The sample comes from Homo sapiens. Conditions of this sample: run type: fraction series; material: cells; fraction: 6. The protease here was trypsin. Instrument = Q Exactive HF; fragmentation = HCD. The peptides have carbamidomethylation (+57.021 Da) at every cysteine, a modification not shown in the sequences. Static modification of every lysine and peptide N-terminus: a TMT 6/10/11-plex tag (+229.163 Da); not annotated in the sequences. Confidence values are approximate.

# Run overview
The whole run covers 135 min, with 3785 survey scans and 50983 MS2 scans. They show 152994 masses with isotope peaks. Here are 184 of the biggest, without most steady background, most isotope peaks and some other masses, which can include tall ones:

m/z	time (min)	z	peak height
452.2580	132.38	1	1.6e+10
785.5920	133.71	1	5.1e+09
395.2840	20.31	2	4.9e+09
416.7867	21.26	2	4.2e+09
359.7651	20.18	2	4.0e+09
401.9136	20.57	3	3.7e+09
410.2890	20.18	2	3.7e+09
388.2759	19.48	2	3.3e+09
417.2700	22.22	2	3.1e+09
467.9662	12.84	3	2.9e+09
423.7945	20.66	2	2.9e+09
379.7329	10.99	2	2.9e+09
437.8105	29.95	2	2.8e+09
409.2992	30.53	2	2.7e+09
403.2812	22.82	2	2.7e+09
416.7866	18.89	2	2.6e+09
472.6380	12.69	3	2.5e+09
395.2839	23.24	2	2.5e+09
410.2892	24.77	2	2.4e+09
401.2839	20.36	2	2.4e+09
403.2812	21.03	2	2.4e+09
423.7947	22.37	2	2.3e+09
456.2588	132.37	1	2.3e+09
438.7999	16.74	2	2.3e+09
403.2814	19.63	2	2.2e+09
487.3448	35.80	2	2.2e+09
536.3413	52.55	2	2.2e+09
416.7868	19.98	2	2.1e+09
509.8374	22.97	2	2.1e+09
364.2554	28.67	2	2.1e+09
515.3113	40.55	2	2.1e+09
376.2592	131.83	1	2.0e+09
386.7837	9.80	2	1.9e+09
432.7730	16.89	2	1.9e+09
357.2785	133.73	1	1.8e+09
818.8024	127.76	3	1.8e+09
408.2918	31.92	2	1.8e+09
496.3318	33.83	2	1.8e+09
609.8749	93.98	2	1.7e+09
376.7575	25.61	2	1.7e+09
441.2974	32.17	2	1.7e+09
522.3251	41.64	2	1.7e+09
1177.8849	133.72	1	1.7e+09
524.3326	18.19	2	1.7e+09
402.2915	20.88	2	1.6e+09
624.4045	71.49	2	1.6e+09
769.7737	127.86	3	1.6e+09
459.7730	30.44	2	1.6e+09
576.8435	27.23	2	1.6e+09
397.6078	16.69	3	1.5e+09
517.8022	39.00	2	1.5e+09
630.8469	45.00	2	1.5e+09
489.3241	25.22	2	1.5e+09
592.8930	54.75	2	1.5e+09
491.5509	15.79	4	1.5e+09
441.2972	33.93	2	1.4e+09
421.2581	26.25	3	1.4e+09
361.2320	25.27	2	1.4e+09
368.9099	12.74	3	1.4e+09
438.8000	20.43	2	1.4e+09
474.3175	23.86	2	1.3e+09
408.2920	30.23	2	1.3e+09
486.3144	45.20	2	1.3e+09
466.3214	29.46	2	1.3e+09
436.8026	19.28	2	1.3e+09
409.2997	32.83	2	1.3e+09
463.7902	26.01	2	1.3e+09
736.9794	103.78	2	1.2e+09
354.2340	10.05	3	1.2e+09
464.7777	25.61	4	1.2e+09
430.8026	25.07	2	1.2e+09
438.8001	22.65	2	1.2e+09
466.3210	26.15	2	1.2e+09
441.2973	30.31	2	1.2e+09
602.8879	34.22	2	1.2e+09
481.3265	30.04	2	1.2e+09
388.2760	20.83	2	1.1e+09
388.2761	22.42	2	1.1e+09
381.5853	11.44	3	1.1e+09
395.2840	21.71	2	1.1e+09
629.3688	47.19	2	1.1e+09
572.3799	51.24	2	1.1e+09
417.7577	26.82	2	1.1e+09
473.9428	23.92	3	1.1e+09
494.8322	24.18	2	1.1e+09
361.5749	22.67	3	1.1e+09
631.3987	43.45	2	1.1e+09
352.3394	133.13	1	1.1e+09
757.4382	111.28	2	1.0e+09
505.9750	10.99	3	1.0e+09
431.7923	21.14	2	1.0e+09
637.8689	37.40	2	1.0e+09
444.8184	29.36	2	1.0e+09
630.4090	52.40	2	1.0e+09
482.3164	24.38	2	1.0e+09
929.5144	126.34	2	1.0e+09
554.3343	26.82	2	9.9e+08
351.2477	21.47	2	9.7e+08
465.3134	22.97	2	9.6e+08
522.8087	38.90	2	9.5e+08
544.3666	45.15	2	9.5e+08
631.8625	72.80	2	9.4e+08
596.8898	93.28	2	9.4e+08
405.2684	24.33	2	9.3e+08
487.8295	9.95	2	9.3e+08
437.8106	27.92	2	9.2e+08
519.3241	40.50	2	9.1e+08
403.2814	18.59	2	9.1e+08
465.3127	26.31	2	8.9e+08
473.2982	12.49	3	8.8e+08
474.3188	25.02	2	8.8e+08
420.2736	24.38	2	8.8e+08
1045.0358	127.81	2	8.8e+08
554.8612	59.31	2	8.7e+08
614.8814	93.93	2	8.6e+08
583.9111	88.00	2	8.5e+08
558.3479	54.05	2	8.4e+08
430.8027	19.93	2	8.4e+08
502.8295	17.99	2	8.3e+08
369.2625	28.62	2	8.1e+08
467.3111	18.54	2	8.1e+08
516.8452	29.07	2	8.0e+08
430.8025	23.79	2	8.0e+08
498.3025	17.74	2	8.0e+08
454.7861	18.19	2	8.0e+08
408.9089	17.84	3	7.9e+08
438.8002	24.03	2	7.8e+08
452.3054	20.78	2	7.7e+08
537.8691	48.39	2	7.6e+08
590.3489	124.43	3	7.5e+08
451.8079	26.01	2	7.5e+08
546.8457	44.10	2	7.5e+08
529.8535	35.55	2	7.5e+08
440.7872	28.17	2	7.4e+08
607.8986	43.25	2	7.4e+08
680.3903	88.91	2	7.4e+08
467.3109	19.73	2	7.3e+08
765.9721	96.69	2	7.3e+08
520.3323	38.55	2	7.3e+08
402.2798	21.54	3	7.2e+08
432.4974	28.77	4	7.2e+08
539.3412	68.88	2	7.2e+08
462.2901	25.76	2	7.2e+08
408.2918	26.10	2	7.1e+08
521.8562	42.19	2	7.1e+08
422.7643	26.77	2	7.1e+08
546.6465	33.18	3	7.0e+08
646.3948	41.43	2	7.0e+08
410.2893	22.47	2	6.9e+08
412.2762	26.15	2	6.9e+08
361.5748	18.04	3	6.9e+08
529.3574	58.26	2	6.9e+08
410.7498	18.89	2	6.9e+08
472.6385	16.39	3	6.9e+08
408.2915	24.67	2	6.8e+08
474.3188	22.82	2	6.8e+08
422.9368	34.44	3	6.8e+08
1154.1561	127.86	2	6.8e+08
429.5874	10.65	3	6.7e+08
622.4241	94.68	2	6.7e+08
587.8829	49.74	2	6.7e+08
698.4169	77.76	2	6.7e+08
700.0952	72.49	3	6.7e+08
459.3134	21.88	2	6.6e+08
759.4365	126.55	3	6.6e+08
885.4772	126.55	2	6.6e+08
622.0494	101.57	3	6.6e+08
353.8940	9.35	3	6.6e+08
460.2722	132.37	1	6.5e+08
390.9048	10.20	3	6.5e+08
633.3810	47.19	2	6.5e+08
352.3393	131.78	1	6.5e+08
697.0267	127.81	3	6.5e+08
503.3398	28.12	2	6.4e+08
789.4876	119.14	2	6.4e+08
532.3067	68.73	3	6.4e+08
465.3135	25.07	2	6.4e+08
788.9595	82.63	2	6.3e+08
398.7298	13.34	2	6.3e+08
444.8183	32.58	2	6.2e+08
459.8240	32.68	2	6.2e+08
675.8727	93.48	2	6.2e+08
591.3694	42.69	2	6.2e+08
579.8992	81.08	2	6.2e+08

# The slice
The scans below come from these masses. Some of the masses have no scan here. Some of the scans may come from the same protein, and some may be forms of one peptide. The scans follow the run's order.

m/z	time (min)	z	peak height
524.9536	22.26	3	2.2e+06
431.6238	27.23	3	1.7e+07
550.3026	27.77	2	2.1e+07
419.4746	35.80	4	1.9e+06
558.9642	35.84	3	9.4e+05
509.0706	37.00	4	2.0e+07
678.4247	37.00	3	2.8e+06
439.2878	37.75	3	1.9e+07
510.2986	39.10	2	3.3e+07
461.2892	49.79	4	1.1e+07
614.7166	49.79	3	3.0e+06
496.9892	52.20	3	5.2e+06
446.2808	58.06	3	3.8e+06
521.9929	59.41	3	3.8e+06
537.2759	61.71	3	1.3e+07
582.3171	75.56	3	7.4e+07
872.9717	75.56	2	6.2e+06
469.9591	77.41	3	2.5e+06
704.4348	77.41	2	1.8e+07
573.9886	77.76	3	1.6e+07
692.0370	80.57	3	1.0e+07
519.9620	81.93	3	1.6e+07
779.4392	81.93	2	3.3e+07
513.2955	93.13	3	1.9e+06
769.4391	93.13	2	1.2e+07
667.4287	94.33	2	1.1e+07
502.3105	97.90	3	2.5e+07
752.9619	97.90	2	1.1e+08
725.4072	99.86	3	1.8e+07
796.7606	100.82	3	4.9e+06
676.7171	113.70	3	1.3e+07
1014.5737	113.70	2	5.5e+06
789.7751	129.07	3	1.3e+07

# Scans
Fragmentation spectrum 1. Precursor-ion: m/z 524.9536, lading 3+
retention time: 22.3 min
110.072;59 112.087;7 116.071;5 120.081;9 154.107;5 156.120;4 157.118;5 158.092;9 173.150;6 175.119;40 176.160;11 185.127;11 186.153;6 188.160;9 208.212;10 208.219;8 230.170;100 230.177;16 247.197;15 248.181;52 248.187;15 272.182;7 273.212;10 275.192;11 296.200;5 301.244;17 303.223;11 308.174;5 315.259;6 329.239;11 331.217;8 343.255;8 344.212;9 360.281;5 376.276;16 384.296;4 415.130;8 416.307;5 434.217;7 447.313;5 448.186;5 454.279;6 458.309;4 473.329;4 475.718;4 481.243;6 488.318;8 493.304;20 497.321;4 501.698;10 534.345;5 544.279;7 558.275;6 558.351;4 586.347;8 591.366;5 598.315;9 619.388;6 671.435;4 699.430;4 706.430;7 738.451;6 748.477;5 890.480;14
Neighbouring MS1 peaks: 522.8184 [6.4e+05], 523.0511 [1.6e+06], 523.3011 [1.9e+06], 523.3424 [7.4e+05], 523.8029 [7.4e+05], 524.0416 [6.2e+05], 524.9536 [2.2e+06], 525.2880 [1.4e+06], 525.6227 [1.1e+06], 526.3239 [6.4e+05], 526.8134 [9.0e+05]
Fragment ions: 110.072 is immonium H, 112.087 is immonium R-17, 120.081 is immonium F, 158.092 is y1-17, 175.119 is y1, 230.170 is whole tag, 308.174 is b3^2, 344.212 is b1, 434.217 is b5^2, 458.309 is y4, 558.275 is b7^2, 598.315 is b3-17, 706.430 is y6
Candidate: NRDHDTFLAVR (prob. 98%)
Source protein: Vesicular integral-membrane protein VIP36 (LMAN2, Q12907)

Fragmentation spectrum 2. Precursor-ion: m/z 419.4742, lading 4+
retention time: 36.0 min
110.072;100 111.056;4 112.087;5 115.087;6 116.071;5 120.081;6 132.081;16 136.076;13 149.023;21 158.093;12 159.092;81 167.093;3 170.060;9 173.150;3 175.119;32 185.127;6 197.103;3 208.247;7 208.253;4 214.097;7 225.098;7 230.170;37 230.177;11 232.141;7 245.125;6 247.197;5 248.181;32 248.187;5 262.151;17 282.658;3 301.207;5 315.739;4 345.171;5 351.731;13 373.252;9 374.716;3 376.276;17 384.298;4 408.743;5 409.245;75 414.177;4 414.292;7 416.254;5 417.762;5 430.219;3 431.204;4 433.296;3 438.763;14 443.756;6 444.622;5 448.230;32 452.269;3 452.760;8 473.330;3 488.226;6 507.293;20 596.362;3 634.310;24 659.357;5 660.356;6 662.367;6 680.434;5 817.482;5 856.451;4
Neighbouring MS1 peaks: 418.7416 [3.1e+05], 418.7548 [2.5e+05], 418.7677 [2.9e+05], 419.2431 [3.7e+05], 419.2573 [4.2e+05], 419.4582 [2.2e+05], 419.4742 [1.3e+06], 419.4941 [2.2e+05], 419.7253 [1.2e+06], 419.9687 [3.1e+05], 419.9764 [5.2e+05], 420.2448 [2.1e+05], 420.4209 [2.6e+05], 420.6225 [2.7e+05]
Fragment ions: 110.072 is immonium H, 112.087 is immonium R-17, 158.093 is y1-17, 159.092 is immonium W, 175.119 is y1, 197.103 is SH-28 internal, 225.098 is SH internal, 230.170 is whole tag, 245.125 is y2-17, 262.151 is y2, 351.731 is b2^2, 409.245 is b3^2, 430.219 is y3-18, 431.204 is y3-17, 443.756 is b4-18^2, 448.230 is y3, 452.760 is b4^2, 634.310 is y4, 817.482 is b3
Candidate: KDDSHWWSR (prob. 99%)
Source protein: Mitochondrial inner membrane m-AAA protease component AFG3L2 (AFG3L2, Q9Y4W6)

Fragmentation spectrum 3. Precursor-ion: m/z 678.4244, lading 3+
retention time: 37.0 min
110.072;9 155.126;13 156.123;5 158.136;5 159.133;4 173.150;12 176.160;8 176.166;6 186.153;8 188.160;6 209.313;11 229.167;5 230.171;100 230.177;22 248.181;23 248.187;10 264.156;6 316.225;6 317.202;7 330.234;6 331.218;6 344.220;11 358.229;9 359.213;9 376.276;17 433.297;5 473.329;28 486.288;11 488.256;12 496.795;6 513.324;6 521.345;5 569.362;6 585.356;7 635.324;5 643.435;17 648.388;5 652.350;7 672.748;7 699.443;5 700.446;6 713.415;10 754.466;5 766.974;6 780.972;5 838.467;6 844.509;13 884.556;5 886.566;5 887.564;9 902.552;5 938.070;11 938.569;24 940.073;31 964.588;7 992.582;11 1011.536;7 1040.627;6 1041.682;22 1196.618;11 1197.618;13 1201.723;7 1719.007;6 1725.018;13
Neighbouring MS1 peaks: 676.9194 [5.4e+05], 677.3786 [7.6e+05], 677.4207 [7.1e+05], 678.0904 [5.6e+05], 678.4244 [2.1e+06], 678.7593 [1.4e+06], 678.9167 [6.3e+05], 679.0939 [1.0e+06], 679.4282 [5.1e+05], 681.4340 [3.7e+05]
Fragment ions: 230.171 is whole tag, 331.218 is a1, 359.213 is b1, 376.276 is y1, 473.329 is y2, 488.256 is b2, 496.795 is b4^2, 521.345 is y5^2, 635.324 is b3, 672.748 is parent-17^3, 780.972 is b7^2, 964.588 is a4, 992.582 is b4, 1041.682 is y5
Candidate: EEFKPNKPK (prob. 99%)
Source protein: 5'-3' exoribonuclease 2 (XRN2, Q9H0D6)

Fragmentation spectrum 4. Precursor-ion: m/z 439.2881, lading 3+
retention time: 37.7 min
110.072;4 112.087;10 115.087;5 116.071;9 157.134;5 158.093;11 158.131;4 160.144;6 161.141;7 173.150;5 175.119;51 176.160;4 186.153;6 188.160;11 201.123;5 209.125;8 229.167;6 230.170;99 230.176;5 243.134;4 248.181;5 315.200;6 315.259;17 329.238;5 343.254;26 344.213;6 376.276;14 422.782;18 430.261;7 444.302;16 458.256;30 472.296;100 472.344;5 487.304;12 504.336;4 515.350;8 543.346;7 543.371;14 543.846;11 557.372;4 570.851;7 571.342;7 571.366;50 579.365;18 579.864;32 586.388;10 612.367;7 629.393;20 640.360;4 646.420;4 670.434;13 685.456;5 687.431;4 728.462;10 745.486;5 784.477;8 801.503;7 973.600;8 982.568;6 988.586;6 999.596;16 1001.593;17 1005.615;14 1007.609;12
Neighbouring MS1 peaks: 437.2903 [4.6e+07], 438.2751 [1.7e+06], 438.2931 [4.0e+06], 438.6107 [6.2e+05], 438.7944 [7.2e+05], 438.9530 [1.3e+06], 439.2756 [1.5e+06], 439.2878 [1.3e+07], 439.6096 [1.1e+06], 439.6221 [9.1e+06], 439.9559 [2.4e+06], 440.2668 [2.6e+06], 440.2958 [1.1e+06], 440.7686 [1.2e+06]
Fragment ions: 112.087 is immonium R-17, 158.093 is y1-17, 175.119 is y1, 230.170 is whole tag, 315.200 is y3-17^2, 315.259 is a1, 343.254 is b1, 422.782 is y5^2, 444.302 is a2, 472.296 is b2, 487.304 is y6^2, 515.350 is y2-17, 543.371 is a3, 571.366 is b3, 629.393 is y3-17, 646.420 is y3, 670.434 is b4, 728.462 is y4-17, 745.486 is y4, 784.477 is b5, 973.600 is y6
Candidate: LEVVNKR (prob. 99%)
Source protein: Mitochondrial inner membrane m-AAA protease component AFG3L2 (AFG3L2, Q9Y4W6)

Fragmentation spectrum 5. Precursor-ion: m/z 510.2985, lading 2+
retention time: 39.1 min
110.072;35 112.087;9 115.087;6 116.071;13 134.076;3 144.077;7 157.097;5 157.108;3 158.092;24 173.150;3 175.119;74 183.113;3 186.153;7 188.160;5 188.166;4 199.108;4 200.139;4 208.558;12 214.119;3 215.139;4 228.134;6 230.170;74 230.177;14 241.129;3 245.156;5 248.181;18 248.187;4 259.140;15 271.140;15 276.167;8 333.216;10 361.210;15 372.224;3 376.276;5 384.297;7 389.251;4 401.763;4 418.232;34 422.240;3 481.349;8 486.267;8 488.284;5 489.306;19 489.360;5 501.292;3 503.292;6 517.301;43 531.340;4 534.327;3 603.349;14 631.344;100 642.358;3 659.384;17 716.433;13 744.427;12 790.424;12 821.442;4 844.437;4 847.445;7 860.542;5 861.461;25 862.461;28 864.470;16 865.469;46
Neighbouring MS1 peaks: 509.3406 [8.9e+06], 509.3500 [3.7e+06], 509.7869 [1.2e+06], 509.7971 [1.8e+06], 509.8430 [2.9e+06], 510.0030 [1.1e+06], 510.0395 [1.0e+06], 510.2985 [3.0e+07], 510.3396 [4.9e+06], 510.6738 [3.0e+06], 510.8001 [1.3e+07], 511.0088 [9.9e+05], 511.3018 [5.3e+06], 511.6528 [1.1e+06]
Fragment ions: 112.087 is immonium R-17, 157.097 is GV internal, 157.108 is y1-18, 158.092 is y1-17, 175.119 is y1, 200.139 is NL-28 internal, 214.119 is VN internal, 215.139 is LT internal, 228.134 is NL internal, 230.170 is whole tag, 259.140 is y2-17, 271.140 is GVN internal, 276.167 is y2, 333.216 is a1, 361.210 is b1, 372.224 is y3-17, 389.251 is y3, 418.232 is b2, 486.267 is y4-17, 489.306 is a3, 501.292 is parent-18^2, 503.292 is y4, 517.301 is b3, 603.349 is a4, 631.344 is b4, 642.358 is y6-17, 659.384 is y6, 716.433 is a5, 744.427 is b5
Candidate: MGVNLTR (prob. 99%)
Source protein: Pyrroline-5-carboxylate reductase 2 (PYCR2, Q96C36)

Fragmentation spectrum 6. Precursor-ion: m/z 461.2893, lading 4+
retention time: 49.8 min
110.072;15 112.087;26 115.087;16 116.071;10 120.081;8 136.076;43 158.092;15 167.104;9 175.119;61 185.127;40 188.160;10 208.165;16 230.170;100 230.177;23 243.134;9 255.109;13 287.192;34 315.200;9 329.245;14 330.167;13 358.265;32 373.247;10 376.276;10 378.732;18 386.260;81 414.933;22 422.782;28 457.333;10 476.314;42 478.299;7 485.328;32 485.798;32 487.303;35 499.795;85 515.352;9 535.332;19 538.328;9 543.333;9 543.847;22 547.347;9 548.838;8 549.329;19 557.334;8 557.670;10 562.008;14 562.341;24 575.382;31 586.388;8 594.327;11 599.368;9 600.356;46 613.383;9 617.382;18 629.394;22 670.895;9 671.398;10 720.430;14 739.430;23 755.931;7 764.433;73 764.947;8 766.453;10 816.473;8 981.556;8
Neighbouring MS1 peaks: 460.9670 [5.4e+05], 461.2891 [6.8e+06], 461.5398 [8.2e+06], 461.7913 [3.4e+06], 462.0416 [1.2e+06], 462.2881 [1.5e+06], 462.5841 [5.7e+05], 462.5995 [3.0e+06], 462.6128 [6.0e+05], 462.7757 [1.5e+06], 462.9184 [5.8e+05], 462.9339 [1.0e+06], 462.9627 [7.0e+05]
Against scan 4, this peptide measures about 526.29 Da heavier. Shared peaks include scan 4's y1, y5^2 and y6^2.
Fragment ions: 112.087 is immonium R-17, 158.092 is y1-17, 175.119 is y1, 230.170 is whole tag, 243.134 is LE internal, 287.192 is b1, 315.200 is y3-17^2, 358.265 is a2, 373.247 is y4^2, 378.732 is b5^2, 386.260 is b2, 414.933 is y8^3, 422.782 is y5^2, 457.333 is a3, 478.299 is y6-18^2, 485.328 is b3, 487.303 is y6^2, 499.795 is b7^2, 515.352 is y2-17, 535.332 is y7-17^2, 543.847 is y7^2, 549.329 is b8^2, 600.356 is b4, 613.383 is y8-17^2, 629.394 is y3-17, 670.895 is y9-17^2, 671.398 is y9-17^2 iso1, 720.430 is y10-17^2, 739.430 is b5-17, 981.556 is b7-17
Candidate: GVVDRLEVVNKR (prob. 99%)
Source protein: Mitochondrial inner membrane m-AAA protease component AFG3L2 (AFG3L2, Q9Y4W6)

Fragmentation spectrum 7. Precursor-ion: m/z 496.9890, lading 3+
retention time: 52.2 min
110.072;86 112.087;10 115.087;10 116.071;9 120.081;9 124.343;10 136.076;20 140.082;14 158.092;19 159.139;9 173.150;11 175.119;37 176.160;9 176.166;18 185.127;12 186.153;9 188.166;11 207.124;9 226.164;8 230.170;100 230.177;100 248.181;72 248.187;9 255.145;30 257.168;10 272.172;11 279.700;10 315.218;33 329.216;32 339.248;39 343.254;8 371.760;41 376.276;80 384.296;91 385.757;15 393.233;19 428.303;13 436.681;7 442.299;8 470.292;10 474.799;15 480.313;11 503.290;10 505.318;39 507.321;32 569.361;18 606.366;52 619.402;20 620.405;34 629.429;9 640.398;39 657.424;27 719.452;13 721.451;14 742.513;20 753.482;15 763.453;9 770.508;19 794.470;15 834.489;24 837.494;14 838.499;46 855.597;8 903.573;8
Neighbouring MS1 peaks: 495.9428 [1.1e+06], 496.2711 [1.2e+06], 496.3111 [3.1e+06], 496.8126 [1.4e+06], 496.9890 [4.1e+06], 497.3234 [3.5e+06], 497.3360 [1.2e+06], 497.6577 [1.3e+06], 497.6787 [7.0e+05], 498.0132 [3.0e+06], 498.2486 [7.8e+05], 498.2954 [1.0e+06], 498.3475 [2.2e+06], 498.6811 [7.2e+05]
Fragment ions: 112.087 is immonium R-17, 230.170 is whole tag, 329.216 is b4^2, 376.276 is y1, 385.757 is b5^2, 442.299 is b6^2, 470.292 is b2-17, 505.318 is y2, 569.361 is b3-17, 606.366 is y3, 629.429 is a4, 640.398 is b4-17, 657.424 is b4, 719.452 is y4, 742.513 is a5, 753.482 is b5-17, 770.508 is b5, 903.573 is y6
Candidate: RTVALLTEK (prob. 99%)
Source protein: Mitochondrial inner membrane m-AAA protease component AFG3L2 (AFG3L2, Q9Y4W6)

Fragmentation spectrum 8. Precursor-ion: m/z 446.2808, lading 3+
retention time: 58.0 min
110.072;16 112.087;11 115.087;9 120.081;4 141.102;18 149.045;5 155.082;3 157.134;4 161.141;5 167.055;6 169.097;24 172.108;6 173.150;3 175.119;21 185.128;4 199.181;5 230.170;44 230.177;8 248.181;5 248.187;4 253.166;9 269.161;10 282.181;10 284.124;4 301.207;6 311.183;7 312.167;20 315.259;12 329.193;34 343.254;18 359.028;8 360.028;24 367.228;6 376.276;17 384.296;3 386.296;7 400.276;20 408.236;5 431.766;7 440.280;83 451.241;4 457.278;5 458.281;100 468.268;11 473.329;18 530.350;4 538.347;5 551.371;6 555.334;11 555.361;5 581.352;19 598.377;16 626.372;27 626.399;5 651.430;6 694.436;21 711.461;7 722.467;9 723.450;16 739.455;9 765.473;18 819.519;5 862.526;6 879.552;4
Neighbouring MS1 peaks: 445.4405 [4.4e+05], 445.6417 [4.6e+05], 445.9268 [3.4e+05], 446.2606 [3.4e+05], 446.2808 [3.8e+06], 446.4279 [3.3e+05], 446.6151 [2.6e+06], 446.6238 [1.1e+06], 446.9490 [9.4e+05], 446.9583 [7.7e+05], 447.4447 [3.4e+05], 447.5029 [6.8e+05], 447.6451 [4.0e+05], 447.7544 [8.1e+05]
Fragment ions: 112.087 is immonium R-17, 141.102 is PA-28 internal, 155.082 is PG internal, 157.134 is AL-28 internal, 169.097 is PA internal, 175.119 is y1, 185.128 is AL internal, 230.170 is whole tag, 282.181 is PAL internal, 284.124 is DPA internal, 311.183 is y3-18, 312.167 is y3-17, 315.259 is a1, 329.193 is y3, 343.254 is b1, 431.766 is y8-17^2, 440.280 is y8^2, 458.281 is b2, 468.268 is y4-17, 555.334 is b3, 581.352 is y5-17, 598.377 is y5, 626.372 is b4, 694.436 is y6-17, 711.461 is y6, 739.455 is b5, 765.473 is y7-17, 862.526 is y8-17, 879.552 is y8
Candidate: LDPALLRPGR (prob. 35%); alternatively IDPAILRPGR (prob. 35%); alternatively LDPALIRPGR (prob. 20%); alternatively IDPALLRPGR (prob. 10%)
Source protein: Mitochondrial inner membrane m-AAA protease component AFG3L2 (AFG3L2, Q9Y4W6) (or a close relative)

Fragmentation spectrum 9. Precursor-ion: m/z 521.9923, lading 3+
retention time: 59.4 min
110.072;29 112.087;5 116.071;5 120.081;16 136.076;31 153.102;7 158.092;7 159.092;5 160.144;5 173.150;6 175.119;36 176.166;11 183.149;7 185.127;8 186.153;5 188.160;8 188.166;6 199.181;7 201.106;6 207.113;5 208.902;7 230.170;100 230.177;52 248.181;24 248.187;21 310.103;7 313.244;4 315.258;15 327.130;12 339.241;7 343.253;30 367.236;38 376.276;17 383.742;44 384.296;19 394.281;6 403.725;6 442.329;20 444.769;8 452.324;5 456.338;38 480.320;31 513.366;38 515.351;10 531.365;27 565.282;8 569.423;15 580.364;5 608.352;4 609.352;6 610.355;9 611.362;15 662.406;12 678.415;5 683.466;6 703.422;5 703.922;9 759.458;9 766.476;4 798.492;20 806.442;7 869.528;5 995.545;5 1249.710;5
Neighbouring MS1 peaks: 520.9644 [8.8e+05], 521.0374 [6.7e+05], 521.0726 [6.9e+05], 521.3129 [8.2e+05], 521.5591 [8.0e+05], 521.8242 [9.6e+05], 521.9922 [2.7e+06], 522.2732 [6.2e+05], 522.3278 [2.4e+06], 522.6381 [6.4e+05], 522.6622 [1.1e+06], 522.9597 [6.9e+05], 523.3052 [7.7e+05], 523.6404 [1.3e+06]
Fragment ions: 112.087 is immonium R-17, 136.076 is immonium Y, 158.092 is y1-17, 175.119 is y1, 230.170 is whole tag, 315.258 is a1, 343.253 is b1, 383.742 is y4^2, 456.338 is b2, 515.351 is y2-17, 569.423 is b3, 611.362 is y8^2, 678.415 is y3-17, 683.466 is b4, 766.476 is y4, 798.492 is b5, 869.528 is b6, 995.545 is y6
Candidate: ILINDAYKR (prob. 99%)
Source protein: Mitochondrial inner membrane m-AAA protease component AFG3L2 (AFG3L2, Q9Y4W6)

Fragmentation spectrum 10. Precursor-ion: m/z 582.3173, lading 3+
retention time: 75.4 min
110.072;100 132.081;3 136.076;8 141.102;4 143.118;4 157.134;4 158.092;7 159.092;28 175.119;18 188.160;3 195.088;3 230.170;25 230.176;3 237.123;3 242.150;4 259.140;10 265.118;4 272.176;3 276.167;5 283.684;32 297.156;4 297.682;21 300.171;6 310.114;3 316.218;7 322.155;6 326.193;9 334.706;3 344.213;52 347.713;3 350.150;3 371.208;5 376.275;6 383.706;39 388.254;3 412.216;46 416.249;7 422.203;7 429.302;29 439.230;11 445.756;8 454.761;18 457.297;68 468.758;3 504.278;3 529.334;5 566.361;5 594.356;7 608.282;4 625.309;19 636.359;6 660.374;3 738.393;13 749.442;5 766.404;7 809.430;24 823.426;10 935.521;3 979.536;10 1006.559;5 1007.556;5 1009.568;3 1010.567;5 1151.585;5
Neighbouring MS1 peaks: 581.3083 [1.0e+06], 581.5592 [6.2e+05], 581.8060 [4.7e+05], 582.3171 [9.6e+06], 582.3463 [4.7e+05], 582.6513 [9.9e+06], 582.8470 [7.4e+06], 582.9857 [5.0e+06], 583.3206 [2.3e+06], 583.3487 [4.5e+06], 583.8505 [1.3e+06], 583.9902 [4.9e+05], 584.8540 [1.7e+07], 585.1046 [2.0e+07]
Fragment ions: 110.072 is immonium H, 136.076 is immonium Y, 158.092 is y1-17, 159.092 is immonium W, 175.119 is y1, 195.088 is HG internal, 230.170 is whole tag, 237.123 is YT-28 internal, 242.150 is GIA internal, 259.140 is y2-17, 265.118 is YT internal, 272.176 is LW-28 internal, 276.167 is y2, 297.682 is b3^2, 300.171 is LW internal, 310.114 is HGD internal, 316.218 is a1, 322.155 is WY-28 internal, 326.193 is b4^2, 344.213 is b1, 350.150 is WY internal, 371.208 is ALW internal, 383.706 is b5^2, 412.216 is b6^2, 422.203 is y3-17, 429.302 is a2, 439.230 is y3, 457.297 is b2, 468.758 is b7^2, 504.278 is b8^2, 566.361 is a3, 594.356 is b3, 608.282 is y4-17, 625.309 is y4, 738.393 is y5, 766.404 is b5, 809.430 is y6, 823.426 is b6, 979.536 is y8, 1151.585 is y10
Candidate: NLHGDGIALWYTR (prob. 99%)
Source protein: Vesicular integral-membrane protein VIP36 (LMAN2, Q12907)

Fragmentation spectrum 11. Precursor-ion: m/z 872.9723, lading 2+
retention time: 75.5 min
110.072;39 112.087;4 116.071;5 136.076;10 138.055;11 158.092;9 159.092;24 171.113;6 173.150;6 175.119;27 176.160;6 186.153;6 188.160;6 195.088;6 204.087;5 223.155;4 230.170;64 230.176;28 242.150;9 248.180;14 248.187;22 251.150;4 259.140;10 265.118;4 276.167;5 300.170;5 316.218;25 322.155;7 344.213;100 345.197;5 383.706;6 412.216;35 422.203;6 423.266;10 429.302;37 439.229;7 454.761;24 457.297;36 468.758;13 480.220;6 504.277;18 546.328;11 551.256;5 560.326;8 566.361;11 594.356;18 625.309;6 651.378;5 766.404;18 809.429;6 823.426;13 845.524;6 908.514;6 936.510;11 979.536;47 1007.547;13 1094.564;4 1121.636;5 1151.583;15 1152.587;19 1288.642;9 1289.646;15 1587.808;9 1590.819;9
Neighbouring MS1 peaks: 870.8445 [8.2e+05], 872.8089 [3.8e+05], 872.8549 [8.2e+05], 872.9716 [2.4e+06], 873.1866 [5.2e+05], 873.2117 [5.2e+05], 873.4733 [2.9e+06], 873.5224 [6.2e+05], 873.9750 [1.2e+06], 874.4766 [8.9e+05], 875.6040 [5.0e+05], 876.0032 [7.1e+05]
The same neutral mass as scan 10, in a different charge state and at about the same time. The peaks in common include scan 10's b8^2, y1, y2, y3, y4, y6, y8 and y10.
Fragment ions: 110.072 is immonium H, 112.087 is immonium R-17, 136.076 is immonium Y, 158.092 is y1-17, 159.092 is immonium W, 171.113 is GI internal, 175.119 is y1, 195.088 is HG internal, 223.155 is LH-28 internal, 230.170 is whole tag, 242.150 is GIA internal, 251.150 is LH internal, 259.140 is y2-17, 265.118 is YT internal, 276.167 is y2, 300.170 is LW internal, 316.218 is a1, 344.213 is b1, 412.216 is b6^2, 422.203 is y3-17, 429.302 is a2, 439.229 is y3, 457.297 is b2, 468.758 is b7^2, 504.277 is b8^2, 566.361 is a3, 594.356 is b3, 625.309 is y4, 651.378 is b4, 766.404 is b5, 809.429 is y6, 823.426 is b6, 908.514 is a7, 936.510 is b7, 979.536 is y8, 1007.547 is b8, 1094.564 is y9, 1151.583 is y10, 1152.587 is y10 iso1, 1288.642 is y11
Candidate: NLHGDGIALWYTR (prob. 99%)
Source protein: Vesicular integral-membrane protein VIP36 (LMAN2, Q12907)

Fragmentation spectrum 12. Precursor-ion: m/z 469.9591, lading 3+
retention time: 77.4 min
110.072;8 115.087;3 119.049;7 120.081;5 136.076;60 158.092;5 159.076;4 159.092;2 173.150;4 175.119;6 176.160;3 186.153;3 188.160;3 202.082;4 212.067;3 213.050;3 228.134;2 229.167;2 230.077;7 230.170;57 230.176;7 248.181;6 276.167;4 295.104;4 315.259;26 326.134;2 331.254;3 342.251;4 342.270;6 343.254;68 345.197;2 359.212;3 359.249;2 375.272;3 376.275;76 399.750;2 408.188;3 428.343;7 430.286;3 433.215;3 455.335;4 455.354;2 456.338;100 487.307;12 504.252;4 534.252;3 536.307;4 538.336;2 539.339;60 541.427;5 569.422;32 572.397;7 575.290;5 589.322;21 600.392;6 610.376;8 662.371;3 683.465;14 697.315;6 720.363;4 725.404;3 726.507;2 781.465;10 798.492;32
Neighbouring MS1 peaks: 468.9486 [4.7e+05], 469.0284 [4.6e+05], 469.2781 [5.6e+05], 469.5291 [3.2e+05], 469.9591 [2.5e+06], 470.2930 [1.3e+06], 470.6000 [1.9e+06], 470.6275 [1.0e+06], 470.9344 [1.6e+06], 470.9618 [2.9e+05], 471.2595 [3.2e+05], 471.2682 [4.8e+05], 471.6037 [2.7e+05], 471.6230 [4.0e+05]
Relative to scan 9, the neutral mass is about 156.10 Da lighter. Recurring here: scan 9's b1, b2, b3, b4 and b5. Shifted by that mass: that scan's y4 to 610.376 (y3 here).
Fragment ions: 136.076 is immonium Y, 202.082 is ND-28 internal, 228.134 is IN internal, 230.077 is ND internal, 230.170 is whole tag, 315.259 is a1, 343.254 is b1, 359.249 is y1-17, 376.275 is y1, 428.343 is a2, 456.338 is b2, 539.339 is y2, 541.427 is a3, 569.422 is b3, 610.376 is y3, 683.465 is b4, 725.404 is y4, 781.465 is b5-17, 798.492 is b5
Candidate: ILINDAYK (prob. 99%)
Source protein: Mitochondrial inner membrane m-AAA protease component AFG3L2 (AFG3L2, Q9Y4W6)
Looks chimeric with: ISGLIYEETR (3+), giving 175.119 is y1, 276.167 is y2, 430.286 is b2, 487.307 is b3, 534.252 is y4, 600.392 is b4, 697.315 is y5

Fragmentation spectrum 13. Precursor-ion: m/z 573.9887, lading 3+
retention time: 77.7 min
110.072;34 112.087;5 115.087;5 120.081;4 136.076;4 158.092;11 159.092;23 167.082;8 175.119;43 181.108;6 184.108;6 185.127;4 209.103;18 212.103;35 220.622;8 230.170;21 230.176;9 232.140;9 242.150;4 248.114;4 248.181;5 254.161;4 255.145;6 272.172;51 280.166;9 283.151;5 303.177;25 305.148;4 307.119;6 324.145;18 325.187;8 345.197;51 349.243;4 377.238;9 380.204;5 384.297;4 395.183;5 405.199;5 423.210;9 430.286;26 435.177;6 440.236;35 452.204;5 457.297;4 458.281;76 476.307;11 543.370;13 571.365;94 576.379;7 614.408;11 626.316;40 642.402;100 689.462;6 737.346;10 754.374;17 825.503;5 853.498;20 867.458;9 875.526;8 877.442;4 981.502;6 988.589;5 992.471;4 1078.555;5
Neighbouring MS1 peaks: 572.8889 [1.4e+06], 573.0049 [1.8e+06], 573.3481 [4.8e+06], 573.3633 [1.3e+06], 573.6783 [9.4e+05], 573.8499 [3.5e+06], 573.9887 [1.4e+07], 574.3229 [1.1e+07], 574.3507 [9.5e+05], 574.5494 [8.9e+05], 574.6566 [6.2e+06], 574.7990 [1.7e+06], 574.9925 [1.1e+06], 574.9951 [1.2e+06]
Fragment ions: 110.072 is immonium H, 112.087 is immonium R-17, 158.092 is y1-17, 159.092 is immonium W, 175.119 is y1, 181.108 is HA-28 internal, 184.108 is PN-28 internal, 185.127 is LA internal, 209.103 is HA internal, 212.103 is PN internal, 220.622 is y4^2, 230.170 is whole tag, 232.140 is y2, 242.150 is LQ internal, 303.177 is y3, 305.148 is y5-17^2, 324.145 is WH internal, 325.187 is PNL internal, 345.197 is b1, 395.183 is WHA internal, 423.210 is y4-17, 430.286 is a2, 440.236 is y4, 452.204 is QWH internal, 458.281 is b2, 543.370 is a3, 571.365 is b3, 614.408 is a4, 626.316 is y5, 642.402 is b4, 737.346 is y6-17, 754.374 is y6, 825.503 is a6, 853.498 is b6, 867.458 is y7, 981.502 is y8, 1078.555 is y9
Candidate: DILAPNLQWHAGR (prob. 99%)
Source protein: Dynein axonemal assembly factor 5 (DNAAF5, Q86Y56)

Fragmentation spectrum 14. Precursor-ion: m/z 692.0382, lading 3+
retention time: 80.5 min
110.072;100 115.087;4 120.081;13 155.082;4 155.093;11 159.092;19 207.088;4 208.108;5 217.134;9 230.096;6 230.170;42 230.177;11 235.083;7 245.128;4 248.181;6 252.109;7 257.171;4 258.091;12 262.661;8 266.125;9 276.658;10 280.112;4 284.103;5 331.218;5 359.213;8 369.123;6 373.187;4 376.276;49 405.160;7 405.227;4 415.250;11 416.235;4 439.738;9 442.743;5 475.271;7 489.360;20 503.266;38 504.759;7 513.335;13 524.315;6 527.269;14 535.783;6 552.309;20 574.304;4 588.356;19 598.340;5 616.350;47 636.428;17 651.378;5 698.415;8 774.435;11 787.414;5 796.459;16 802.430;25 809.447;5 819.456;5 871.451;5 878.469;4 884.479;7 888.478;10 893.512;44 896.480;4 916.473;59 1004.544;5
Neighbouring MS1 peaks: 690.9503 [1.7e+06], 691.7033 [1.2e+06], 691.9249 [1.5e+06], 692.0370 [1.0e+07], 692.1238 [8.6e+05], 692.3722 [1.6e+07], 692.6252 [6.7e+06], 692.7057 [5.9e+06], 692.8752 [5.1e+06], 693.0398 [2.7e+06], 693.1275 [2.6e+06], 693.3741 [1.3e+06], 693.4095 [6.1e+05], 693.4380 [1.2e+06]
Fragment ions: 110.072 is immonium H, 120.081 is immonium F, 159.092 is immonium W, 230.096 is PC-28 internal, 230.170 is whole tag, 252.109 is NH internal, 258.091 is PC internal, 266.125 is HQ internal, 331.218 is a1, 359.213 is b1, 376.276 is y1, 405.160 is PCF internal, 416.235 is b2, 475.271 is a3, 489.360 is y2, 503.266 is b3, 527.269 is b7^2, 588.356 is a4, 598.340 is b4-18, 616.350 is b4, 636.428 is y3, 774.435 is a5, 796.459 is y4, 802.430 is b5, 888.478 is a6, 893.512 is y5, 916.473 is b6, 1004.544 is y6-17
Candidate: EGSIWNHQPCFLK (prob. 99%)
Source protein: Vesicular integral-membrane protein VIP36 (LMAN2, Q12907)

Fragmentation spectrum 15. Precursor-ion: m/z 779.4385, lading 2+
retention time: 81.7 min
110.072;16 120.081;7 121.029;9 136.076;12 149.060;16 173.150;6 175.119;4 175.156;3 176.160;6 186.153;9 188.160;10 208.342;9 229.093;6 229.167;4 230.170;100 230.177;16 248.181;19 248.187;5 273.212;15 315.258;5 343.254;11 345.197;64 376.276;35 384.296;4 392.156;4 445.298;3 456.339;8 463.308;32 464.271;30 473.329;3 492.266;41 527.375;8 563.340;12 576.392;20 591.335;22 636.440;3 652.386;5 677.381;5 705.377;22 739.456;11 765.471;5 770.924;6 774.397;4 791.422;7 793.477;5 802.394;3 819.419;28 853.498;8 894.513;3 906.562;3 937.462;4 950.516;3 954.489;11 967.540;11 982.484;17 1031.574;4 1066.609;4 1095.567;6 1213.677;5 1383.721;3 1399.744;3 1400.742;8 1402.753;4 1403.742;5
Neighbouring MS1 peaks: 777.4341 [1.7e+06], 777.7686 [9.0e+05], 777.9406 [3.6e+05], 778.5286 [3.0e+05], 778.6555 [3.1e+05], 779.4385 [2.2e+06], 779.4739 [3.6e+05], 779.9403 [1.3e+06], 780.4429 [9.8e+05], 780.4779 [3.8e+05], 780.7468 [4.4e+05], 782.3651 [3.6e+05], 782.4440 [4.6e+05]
Fragment ions: 120.081 is immonium F, 136.076 is immonium Y, 229.093 is NN internal, 230.170 is whole tag, 345.197 is b1, 376.276 is y1, 392.156 is NNY internal, 445.298 is y2-18, 463.308 is y2, 464.271 is a2, 492.266 is b2, 563.340 is a3, 576.392 is y3, 591.335 is b3, 677.381 is a4, 705.377 is b4, 739.456 is y4, 770.924 is parent-17^2, 791.422 is a5, 802.394 is b5-17, 819.419 is b5, 853.498 is y5, 950.516 is y6-17, 954.489 is a6, 967.540 is y6, 982.484 is b6, 1066.609 is y7, 1095.567 is b7, 1213.677 is y8
Candidate: DFVNNYLSK (prob. 99%)
Source protein: Mitochondrial inner membrane m-AAA protease component AFG3L2 (AFG3L2, Q9Y4W6)

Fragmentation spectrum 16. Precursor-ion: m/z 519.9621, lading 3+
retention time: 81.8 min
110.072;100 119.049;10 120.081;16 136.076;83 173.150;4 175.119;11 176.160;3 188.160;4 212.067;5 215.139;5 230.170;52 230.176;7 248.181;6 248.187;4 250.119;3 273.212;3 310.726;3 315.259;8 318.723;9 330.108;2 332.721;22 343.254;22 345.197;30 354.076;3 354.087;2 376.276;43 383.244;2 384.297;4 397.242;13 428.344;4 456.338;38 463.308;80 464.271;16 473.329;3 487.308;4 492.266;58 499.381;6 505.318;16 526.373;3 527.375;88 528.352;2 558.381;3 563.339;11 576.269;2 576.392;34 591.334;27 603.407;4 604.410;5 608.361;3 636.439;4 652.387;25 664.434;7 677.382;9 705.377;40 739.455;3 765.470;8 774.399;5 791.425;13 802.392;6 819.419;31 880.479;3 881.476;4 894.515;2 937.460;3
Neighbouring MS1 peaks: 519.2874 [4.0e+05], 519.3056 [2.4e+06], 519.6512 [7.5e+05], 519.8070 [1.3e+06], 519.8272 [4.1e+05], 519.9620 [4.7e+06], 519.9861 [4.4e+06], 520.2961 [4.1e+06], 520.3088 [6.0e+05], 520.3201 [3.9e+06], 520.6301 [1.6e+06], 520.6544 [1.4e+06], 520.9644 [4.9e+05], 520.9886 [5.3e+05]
The same neutral mass as scan 15, at another charge and at about the same time. Shared peaks include that scan's b2, b3, b4, b5, y1, y2, y3 and y4.
Fragment ions: 120.081 is immonium F, 136.076 is immonium Y, 230.170 is whole tag, 345.197 is b1, 376.276 is y1, 463.308 is y2, 464.271 is a2, 492.266 is b2, 558.381 is y3-18, 563.339 is a3, 576.392 is y3, 591.334 is b3, 677.382 is a4, 705.377 is b4, 739.455 is y4, 791.425 is a5, 802.392 is b5-17, 819.419 is b5
Candidate: DFVNNYLSK (prob. 99%)
Source protein: Mitochondrial inner membrane m-AAA protease component AFG3L2 (AFG3L2, Q9Y4W6)
Looks chimeric with: LLAHEIFEK (3+), giving 456.338 is b2, 505.318 is y2, 527.375 is b3, 652.387 is y3, 664.434 is b4, 765.470 is y4, 894.515 is y5

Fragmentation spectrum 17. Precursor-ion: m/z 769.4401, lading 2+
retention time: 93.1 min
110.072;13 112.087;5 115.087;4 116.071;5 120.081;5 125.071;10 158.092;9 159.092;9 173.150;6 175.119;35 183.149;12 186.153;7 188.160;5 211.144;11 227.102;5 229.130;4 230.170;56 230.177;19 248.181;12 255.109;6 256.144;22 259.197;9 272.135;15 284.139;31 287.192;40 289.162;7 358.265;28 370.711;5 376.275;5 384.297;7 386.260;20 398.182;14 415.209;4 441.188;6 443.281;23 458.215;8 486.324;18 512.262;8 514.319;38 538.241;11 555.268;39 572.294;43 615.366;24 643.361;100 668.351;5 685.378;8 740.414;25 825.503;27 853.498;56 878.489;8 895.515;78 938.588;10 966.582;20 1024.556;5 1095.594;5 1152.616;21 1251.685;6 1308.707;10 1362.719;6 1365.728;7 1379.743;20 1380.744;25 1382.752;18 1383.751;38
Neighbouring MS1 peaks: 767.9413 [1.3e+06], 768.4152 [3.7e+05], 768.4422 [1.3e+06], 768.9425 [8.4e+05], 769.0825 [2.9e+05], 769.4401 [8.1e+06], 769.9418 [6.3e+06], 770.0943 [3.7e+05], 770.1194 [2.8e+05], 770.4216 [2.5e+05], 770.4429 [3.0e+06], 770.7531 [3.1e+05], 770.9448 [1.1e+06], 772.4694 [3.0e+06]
Fragment ions: 112.087 is immonium R-17, 158.092 is y1-17, 159.092 is immonium W, 175.119 is y1, 183.149 is PL-28 internal, 211.144 is PL internal, 227.102 is EP internal, 230.170 is whole tag, 256.144 is PW-28 internal, 259.197 is a1, 272.135 is y2-17, 284.139 is PW internal, 287.192 is b1, 289.162 is y2, 358.265 is a2, 386.260 is b2, 398.182 is PWN internal, 443.281 is b3, 458.215 is y3-17, 486.324 is a4, 514.319 is b4, 555.268 is y4-17, 572.294 is y4, 615.366 is a5, 643.361 is b5, 668.351 is y5-17, 685.378 is y5, 740.414 is b6, 825.503 is a7, 853.498 is b7, 878.489 is y7-17, 895.515 is y7, 938.588 is a8, 966.582 is b8, 1024.556 is y8, 1095.594 is y9, 1152.616 is y10, 1251.685 is y11
Candidate: GVGAEPLLPWNR (prob. 99%)
Source protein: 5'-3' exoribonuclease 2 (XRN2, Q9H0D6)

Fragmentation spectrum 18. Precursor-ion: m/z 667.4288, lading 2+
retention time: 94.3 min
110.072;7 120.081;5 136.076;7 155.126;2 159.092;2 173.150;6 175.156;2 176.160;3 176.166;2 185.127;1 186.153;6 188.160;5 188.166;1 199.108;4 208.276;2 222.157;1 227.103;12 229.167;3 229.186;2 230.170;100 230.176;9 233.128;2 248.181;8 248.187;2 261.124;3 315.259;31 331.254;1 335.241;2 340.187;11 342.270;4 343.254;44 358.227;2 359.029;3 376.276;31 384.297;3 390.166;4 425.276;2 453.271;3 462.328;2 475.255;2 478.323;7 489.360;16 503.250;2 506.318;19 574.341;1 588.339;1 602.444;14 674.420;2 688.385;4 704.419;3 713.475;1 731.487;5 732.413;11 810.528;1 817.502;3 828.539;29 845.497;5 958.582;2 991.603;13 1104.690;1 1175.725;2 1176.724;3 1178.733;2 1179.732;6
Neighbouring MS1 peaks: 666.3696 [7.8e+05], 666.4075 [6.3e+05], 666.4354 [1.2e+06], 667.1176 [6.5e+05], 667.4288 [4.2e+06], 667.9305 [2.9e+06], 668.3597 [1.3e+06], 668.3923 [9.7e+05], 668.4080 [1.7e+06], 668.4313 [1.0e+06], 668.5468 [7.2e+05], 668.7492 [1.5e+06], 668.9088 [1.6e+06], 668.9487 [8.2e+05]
Fragment ions: 136.076 is immonium Y, 199.108 is PE-28 internal, 227.103 is PE internal, 230.170 is whole tag, 233.128 is YP-28 internal, 261.124 is YP internal, 315.259 is a1, 340.187 is PEL internal, 343.254 is b1, 376.276 is y1, 390.166 is YPE internal, 453.271 is PELL internal, 478.323 is a2, 489.360 is y2, 503.250 is YPEL internal, 506.318 is b2, 602.444 is y3, 704.419 is a4, 713.475 is y4-18, 731.487 is y4, 732.413 is b4, 810.528 is y5-18, 817.502 is a5, 828.539 is y5, 845.497 is b5, 958.582 is b6, 991.603 is y6
Candidate: IYPELLK (prob. 99%)
Source protein: Dynein axonemal assembly factor 5 (DNAAF5, Q86Y56)

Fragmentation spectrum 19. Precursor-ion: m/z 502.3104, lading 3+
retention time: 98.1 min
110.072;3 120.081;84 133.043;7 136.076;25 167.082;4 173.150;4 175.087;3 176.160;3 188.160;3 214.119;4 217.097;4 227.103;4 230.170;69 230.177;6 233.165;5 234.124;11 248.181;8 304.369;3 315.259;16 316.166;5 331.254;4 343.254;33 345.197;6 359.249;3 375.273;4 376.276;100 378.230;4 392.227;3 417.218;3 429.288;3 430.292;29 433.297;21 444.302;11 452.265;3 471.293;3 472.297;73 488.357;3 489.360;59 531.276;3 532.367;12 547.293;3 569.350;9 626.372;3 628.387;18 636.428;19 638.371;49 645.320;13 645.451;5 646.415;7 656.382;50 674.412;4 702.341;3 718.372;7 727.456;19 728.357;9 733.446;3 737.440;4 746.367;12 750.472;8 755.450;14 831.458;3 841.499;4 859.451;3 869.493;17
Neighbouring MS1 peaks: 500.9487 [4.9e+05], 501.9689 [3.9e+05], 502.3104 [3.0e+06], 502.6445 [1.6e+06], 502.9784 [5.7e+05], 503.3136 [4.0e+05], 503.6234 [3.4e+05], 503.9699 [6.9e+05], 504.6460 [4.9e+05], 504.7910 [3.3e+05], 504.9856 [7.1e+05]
Fragment ions: 120.081 is immonium F, 214.119 is VN internal, 227.103 is EP internal, 230.170 is whole tag, 315.259 is a1, 343.254 is b1, 359.249 is y1-17, 376.276 is y1, 444.302 is a2, 472.297 is b2, 489.360 is y2, 569.350 is b3, 628.387 is a4, 636.428 is y3, 638.371 is b4-18, 656.382 is b4, 727.456 is a5, 733.446 is y4-17, 737.440 is b5-18, 750.472 is y4, 755.450 is b5, 841.499 is a6, 869.493 is b6
Candidate: IEPSVNFLK (prob. 99%)
Source protein: Vesicular integral-membrane protein VIP36 (LMAN2, Q12907)

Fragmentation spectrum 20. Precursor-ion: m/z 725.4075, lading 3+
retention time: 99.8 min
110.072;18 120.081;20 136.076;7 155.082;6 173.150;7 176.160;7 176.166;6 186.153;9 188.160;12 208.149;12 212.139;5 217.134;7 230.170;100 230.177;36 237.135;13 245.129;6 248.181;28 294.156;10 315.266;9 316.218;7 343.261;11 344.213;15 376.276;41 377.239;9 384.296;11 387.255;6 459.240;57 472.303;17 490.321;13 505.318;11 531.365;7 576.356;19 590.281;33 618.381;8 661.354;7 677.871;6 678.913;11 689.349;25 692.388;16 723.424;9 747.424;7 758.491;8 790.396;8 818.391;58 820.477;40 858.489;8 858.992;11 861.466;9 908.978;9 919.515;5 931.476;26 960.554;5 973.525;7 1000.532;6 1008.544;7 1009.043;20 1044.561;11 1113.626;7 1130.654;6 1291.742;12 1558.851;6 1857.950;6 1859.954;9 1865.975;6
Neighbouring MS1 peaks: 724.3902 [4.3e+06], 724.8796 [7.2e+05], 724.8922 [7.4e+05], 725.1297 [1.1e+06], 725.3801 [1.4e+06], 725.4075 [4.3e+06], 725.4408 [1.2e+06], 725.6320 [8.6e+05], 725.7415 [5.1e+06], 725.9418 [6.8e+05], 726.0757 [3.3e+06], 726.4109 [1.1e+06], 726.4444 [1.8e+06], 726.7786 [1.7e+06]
Fragment ions: 120.081 is immonium F, 155.082 is GP internal, 217.134 is PF-28 internal, 230.170 is whole tag, 245.129 is PF internal, 316.218 is a1, 344.213 is b1, 376.276 is y1, 459.240 is b2, 505.318 is y2, 576.356 is y3, 590.281 is b3, 661.354 is a4, 677.871 is b10^2, 678.913 is y10^2, 689.349 is b4, 723.424 is y4, 790.396 is a5, 818.391 is b5, 820.477 is y5, 858.489 is y13^2, 858.992 is y13^2 iso1, 931.476 is b6, 1044.561 is b7, 1113.626 is y8-17, 1130.654 is y8
Candidate: NDMVELLGPRPFAEK (prob. 99%)
Source protein: Mitochondrial inner membrane m-AAA protease component AFG3L2 (AFG3L2, Q9Y4W6)

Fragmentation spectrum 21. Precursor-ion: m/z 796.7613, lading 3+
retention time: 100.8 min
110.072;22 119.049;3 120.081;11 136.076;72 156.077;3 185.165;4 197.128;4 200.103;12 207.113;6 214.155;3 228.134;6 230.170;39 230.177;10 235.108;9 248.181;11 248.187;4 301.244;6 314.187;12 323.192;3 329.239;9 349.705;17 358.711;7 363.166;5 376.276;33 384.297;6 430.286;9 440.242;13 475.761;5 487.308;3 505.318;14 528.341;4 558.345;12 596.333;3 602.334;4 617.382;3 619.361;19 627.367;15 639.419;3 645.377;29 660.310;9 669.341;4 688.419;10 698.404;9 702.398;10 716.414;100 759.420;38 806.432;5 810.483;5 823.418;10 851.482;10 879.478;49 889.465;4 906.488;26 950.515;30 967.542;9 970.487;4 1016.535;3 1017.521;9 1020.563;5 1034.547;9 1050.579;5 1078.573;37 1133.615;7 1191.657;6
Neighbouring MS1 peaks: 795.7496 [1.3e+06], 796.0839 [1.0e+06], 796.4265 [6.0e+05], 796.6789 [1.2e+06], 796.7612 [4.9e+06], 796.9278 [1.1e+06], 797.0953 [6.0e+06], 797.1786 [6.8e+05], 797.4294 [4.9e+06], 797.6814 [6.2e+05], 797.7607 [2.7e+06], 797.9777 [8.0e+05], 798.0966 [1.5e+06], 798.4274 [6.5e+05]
Fragment ions: 120.081 is immonium F, 136.076 is immonium Y, 200.103 is AQ internal, 207.113 is AY-28 internal, 228.134 is VQ internal, 230.170 is whole tag, 235.108 is AY internal, 301.244 is a1, 329.239 is b1, 363.166 is YAQ internal, 376.276 is y1, 430.286 is b2, 487.308 is y2-18, 505.318 is y2, 558.345 is b3, 602.334 is y3-17, 617.382 is a4, 619.361 is y3, 627.367 is b4-18, 645.377 is b4, 688.419 is a5, 698.404 is b5-18, 702.398 is y4-64, 716.414 is b5, 759.420 is y5-64, 823.418 is y5, 851.482 is a6, 879.478 is b6, 906.488 is y6-64, 950.515 is b7, 970.487 is y6, 1034.547 is y7-64, 1050.579 is a8, 1078.573 is b8, 1133.615 is y8-64, 1191.657 is b9
Candidate: VTQSAYAQIVQFGM(+15.99)NEK (prob. 99%)
Source protein: Mitochondrial inner membrane m-AAA protease component AFG3L2 (AFG3L2, Q9Y4W6)

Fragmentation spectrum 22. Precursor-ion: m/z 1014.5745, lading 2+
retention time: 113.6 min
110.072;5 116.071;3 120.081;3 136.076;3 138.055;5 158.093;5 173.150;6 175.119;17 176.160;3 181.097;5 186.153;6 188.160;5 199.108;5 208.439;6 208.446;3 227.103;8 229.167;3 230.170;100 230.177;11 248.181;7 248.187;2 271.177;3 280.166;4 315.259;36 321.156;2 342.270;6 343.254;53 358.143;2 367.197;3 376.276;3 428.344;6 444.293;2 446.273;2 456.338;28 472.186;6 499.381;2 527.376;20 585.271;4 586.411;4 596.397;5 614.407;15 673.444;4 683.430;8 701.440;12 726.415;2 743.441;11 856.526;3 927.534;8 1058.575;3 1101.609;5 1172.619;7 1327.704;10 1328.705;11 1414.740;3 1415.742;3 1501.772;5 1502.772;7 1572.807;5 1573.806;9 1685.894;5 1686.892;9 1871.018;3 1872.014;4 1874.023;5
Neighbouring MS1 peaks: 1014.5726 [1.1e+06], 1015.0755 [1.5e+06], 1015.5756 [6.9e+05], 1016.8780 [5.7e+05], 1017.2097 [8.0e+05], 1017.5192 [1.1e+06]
Fragment ions: 158.093 is y1-17, 175.119 is y1, 181.097 is PT-18 internal, 199.108 is PT internal, 227.103 is PE internal, 230.170 is whole tag, 271.177 is y2-17, 315.259 is a1, 343.254 is b1, 358.143 is PEM internal, 428.344 is a2, 446.273 is y4, 456.338 is b2, 472.186 is PEMN internal, 499.381 is a3, 527.376 is b3, 585.271 is PEMNL internal, 586.411 is a4, 596.397 is b4-18, 614.407 is b4, 673.444 is a5, 683.430 is b5-18, 701.440 is b5, 726.415 is y7-17, 743.441 is y7, 856.526 is y8, 927.534 is b7, 1058.575 is b8, 1101.609 is y10, 1172.619 is b9, 1327.704 is y12, 1328.705 is y12 iso1, 1414.740 is y13, 1415.742 is y13 iso1, 1501.772 is y14, 1502.772 is y14 iso1, 1572.807 is y15, 1573.806 is y15 iso1, 1685.894 is y16, 1686.892 is y16 iso1
Candidate: IIASSPEMNLPTVSALR (prob. 99%)
Source protein: Pyrroline-5-carboxylate reductase 2 (PYCR2, Q96C36)

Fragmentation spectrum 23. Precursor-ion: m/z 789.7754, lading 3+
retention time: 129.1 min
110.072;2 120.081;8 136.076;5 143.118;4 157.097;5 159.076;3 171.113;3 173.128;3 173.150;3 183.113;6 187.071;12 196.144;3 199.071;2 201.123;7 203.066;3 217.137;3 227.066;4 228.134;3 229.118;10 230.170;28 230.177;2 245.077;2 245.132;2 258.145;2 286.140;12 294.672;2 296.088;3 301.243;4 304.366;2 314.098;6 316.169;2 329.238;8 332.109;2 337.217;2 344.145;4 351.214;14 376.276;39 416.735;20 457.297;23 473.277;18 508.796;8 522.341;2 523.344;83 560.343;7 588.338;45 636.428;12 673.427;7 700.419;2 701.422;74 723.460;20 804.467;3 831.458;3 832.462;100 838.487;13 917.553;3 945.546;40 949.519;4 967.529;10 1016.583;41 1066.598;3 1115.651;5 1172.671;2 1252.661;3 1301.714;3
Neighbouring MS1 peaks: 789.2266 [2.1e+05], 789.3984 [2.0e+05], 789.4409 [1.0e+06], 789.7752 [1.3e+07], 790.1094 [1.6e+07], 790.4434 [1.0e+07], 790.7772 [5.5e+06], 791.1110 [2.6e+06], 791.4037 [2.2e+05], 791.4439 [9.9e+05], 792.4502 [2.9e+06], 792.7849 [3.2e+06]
Fragment ions: 120.081 is immonium F, 143.118 is AV-28 internal, 157.097 is VG internal, 159.076 is GE-28 internal, 171.113 is AV internal, 173.128 is SI-28 internal, 183.113 is SI-18 internal, 187.071 is GE internal, 201.123 is SI internal, 203.066 is DS internal, 217.137 is MI-28 internal, 227.066 is ED-18 internal, 228.134 is AVG internal, 229.118 is EV internal, 230.170 is whole tag, 245.077 is ED internal, 245.132 is MI internal, 286.140 is VGE internal, 301.243 is a1, 314.098 is EDS-18 internal, 316.169 is MLA internal, 329.238 is b1, 332.109 is EDS internal, 344.145 is VED internal, 376.276 is y1, 457.297 is b2, 523.344 is y2, 560.343 is a3, 588.338 is b3, 636.428 is y3, 673.427 is a4, 701.422 is b4, 723.460 is y4, 804.467 is a5, 832.462 is b5, 838.487 is y5, 917.553 is a6, 945.546 is b6, 949.519 is y6-18, 967.529 is y6, 1016.583 is b7, 1066.598 is y7, 1115.651 is b8, 1172.671 is b9, 1252.661 is y9, 1301.714 is b10
Candidate: VQMIMLAVGEVEDSIFK (prob. 99%)
Source protein: 5'-3' exoribonuclease 2 (XRN2, Q9H0D6)

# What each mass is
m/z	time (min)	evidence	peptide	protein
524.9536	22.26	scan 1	NRDHDTFLAVR	LMAN2
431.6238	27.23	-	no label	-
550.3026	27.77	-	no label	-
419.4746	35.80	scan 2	KDDSHWWSR	AFG3L2
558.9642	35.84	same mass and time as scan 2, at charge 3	KDDSHWWSR	AFG3L2
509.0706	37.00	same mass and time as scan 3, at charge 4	EEFKPNKPK	XRN2
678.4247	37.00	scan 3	EEFKPNKPK	XRN2
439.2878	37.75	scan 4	LEVVNKR	AFG3L2
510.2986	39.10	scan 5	MGVNLTR	PYCR2
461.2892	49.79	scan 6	GVVDRLEVVNKR	AFG3L2
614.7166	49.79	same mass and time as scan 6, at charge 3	GVVDRLEVVNKR	AFG3L2
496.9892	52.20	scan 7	RTVALLTEK	AFG3L2
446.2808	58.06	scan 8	LDPALLRPGR (I or L uncertain)	AFG3L2 (or a close relative)
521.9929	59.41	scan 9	ILINDAYKR	AFG3L2
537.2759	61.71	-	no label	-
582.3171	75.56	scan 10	NLHGDGIALWYTR	LMAN2
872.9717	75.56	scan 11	NLHGDGIALWYTR	LMAN2
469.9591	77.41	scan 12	ILINDAYK	AFG3L2
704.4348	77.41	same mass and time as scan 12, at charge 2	ILINDAYK	AFG3L2
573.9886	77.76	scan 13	DILAPNLQWHAGR	DNAAF5
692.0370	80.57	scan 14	EGSIWNHQPCFLK	LMAN2
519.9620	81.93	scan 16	DFVNNYLSK	AFG3L2
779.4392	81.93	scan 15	DFVNNYLSK	AFG3L2
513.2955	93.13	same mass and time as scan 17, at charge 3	GVGAEPLLPWNR	XRN2
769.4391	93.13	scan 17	GVGAEPLLPWNR	XRN2
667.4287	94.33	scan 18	IYPELLK	DNAAF5
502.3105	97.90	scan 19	IEPSVNFLK	LMAN2
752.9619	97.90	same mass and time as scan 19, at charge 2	IEPSVNFLK	LMAN2
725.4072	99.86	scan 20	NDMVELLGPRPFAEK	AFG3L2
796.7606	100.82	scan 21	VTQSAYAQIVQFGM(+15.99)NEK	AFG3L2
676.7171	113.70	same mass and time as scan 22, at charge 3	IIASSPEMNLPTVSALR	PYCR2
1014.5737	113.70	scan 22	IIASSPEMNLPTVSALR	PYCR2
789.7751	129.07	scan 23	VQMIMLAVGEVEDSIFK	XRN2

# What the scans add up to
- Scans 1, 10, 11, 14 and 19: 4 peptides of Vesicular integral-membrane protein VIP36 (LMAN2, Q12907). These scans cover residues 98-110, 127-139, 208-218 and 292-300 of its 356 residues.
- Scans 2, 4, 6, 7, 8, 9, 12, 15, 16, 20 and 21: 10 peptides of Mitochondrial inner membrane m-AAA protease component AFG3L2 (AFG3L2, Q9Y4W6). These scans cover residues 122-130, 174-194, 459-468, 653-669, 703-719 and 739-753 of its 797 residues. 1 of the peptides could also come from a close relative.
- Scans 3, 17 and 23: 3 peptides of 5'-3' exoribonuclease 2 (XRN2, Q9H0D6). These scans cover residues 253-261, 389-405 and 884-895 of its 950 residues.
- Scans 5 and 22: 2 peptides of Pyrroline-5-carboxylate reductase 2 (PYCR2, Q96C36). These scans cover residues 30-46 and 48-54 of its 320 residues.
- Scans 13 and 18: 2 peptides of Dynein axonemal assembly factor 5 (DNAAF5, Q86Y56). These scans cover residues 656-668 and 744-750 of its 855 residues.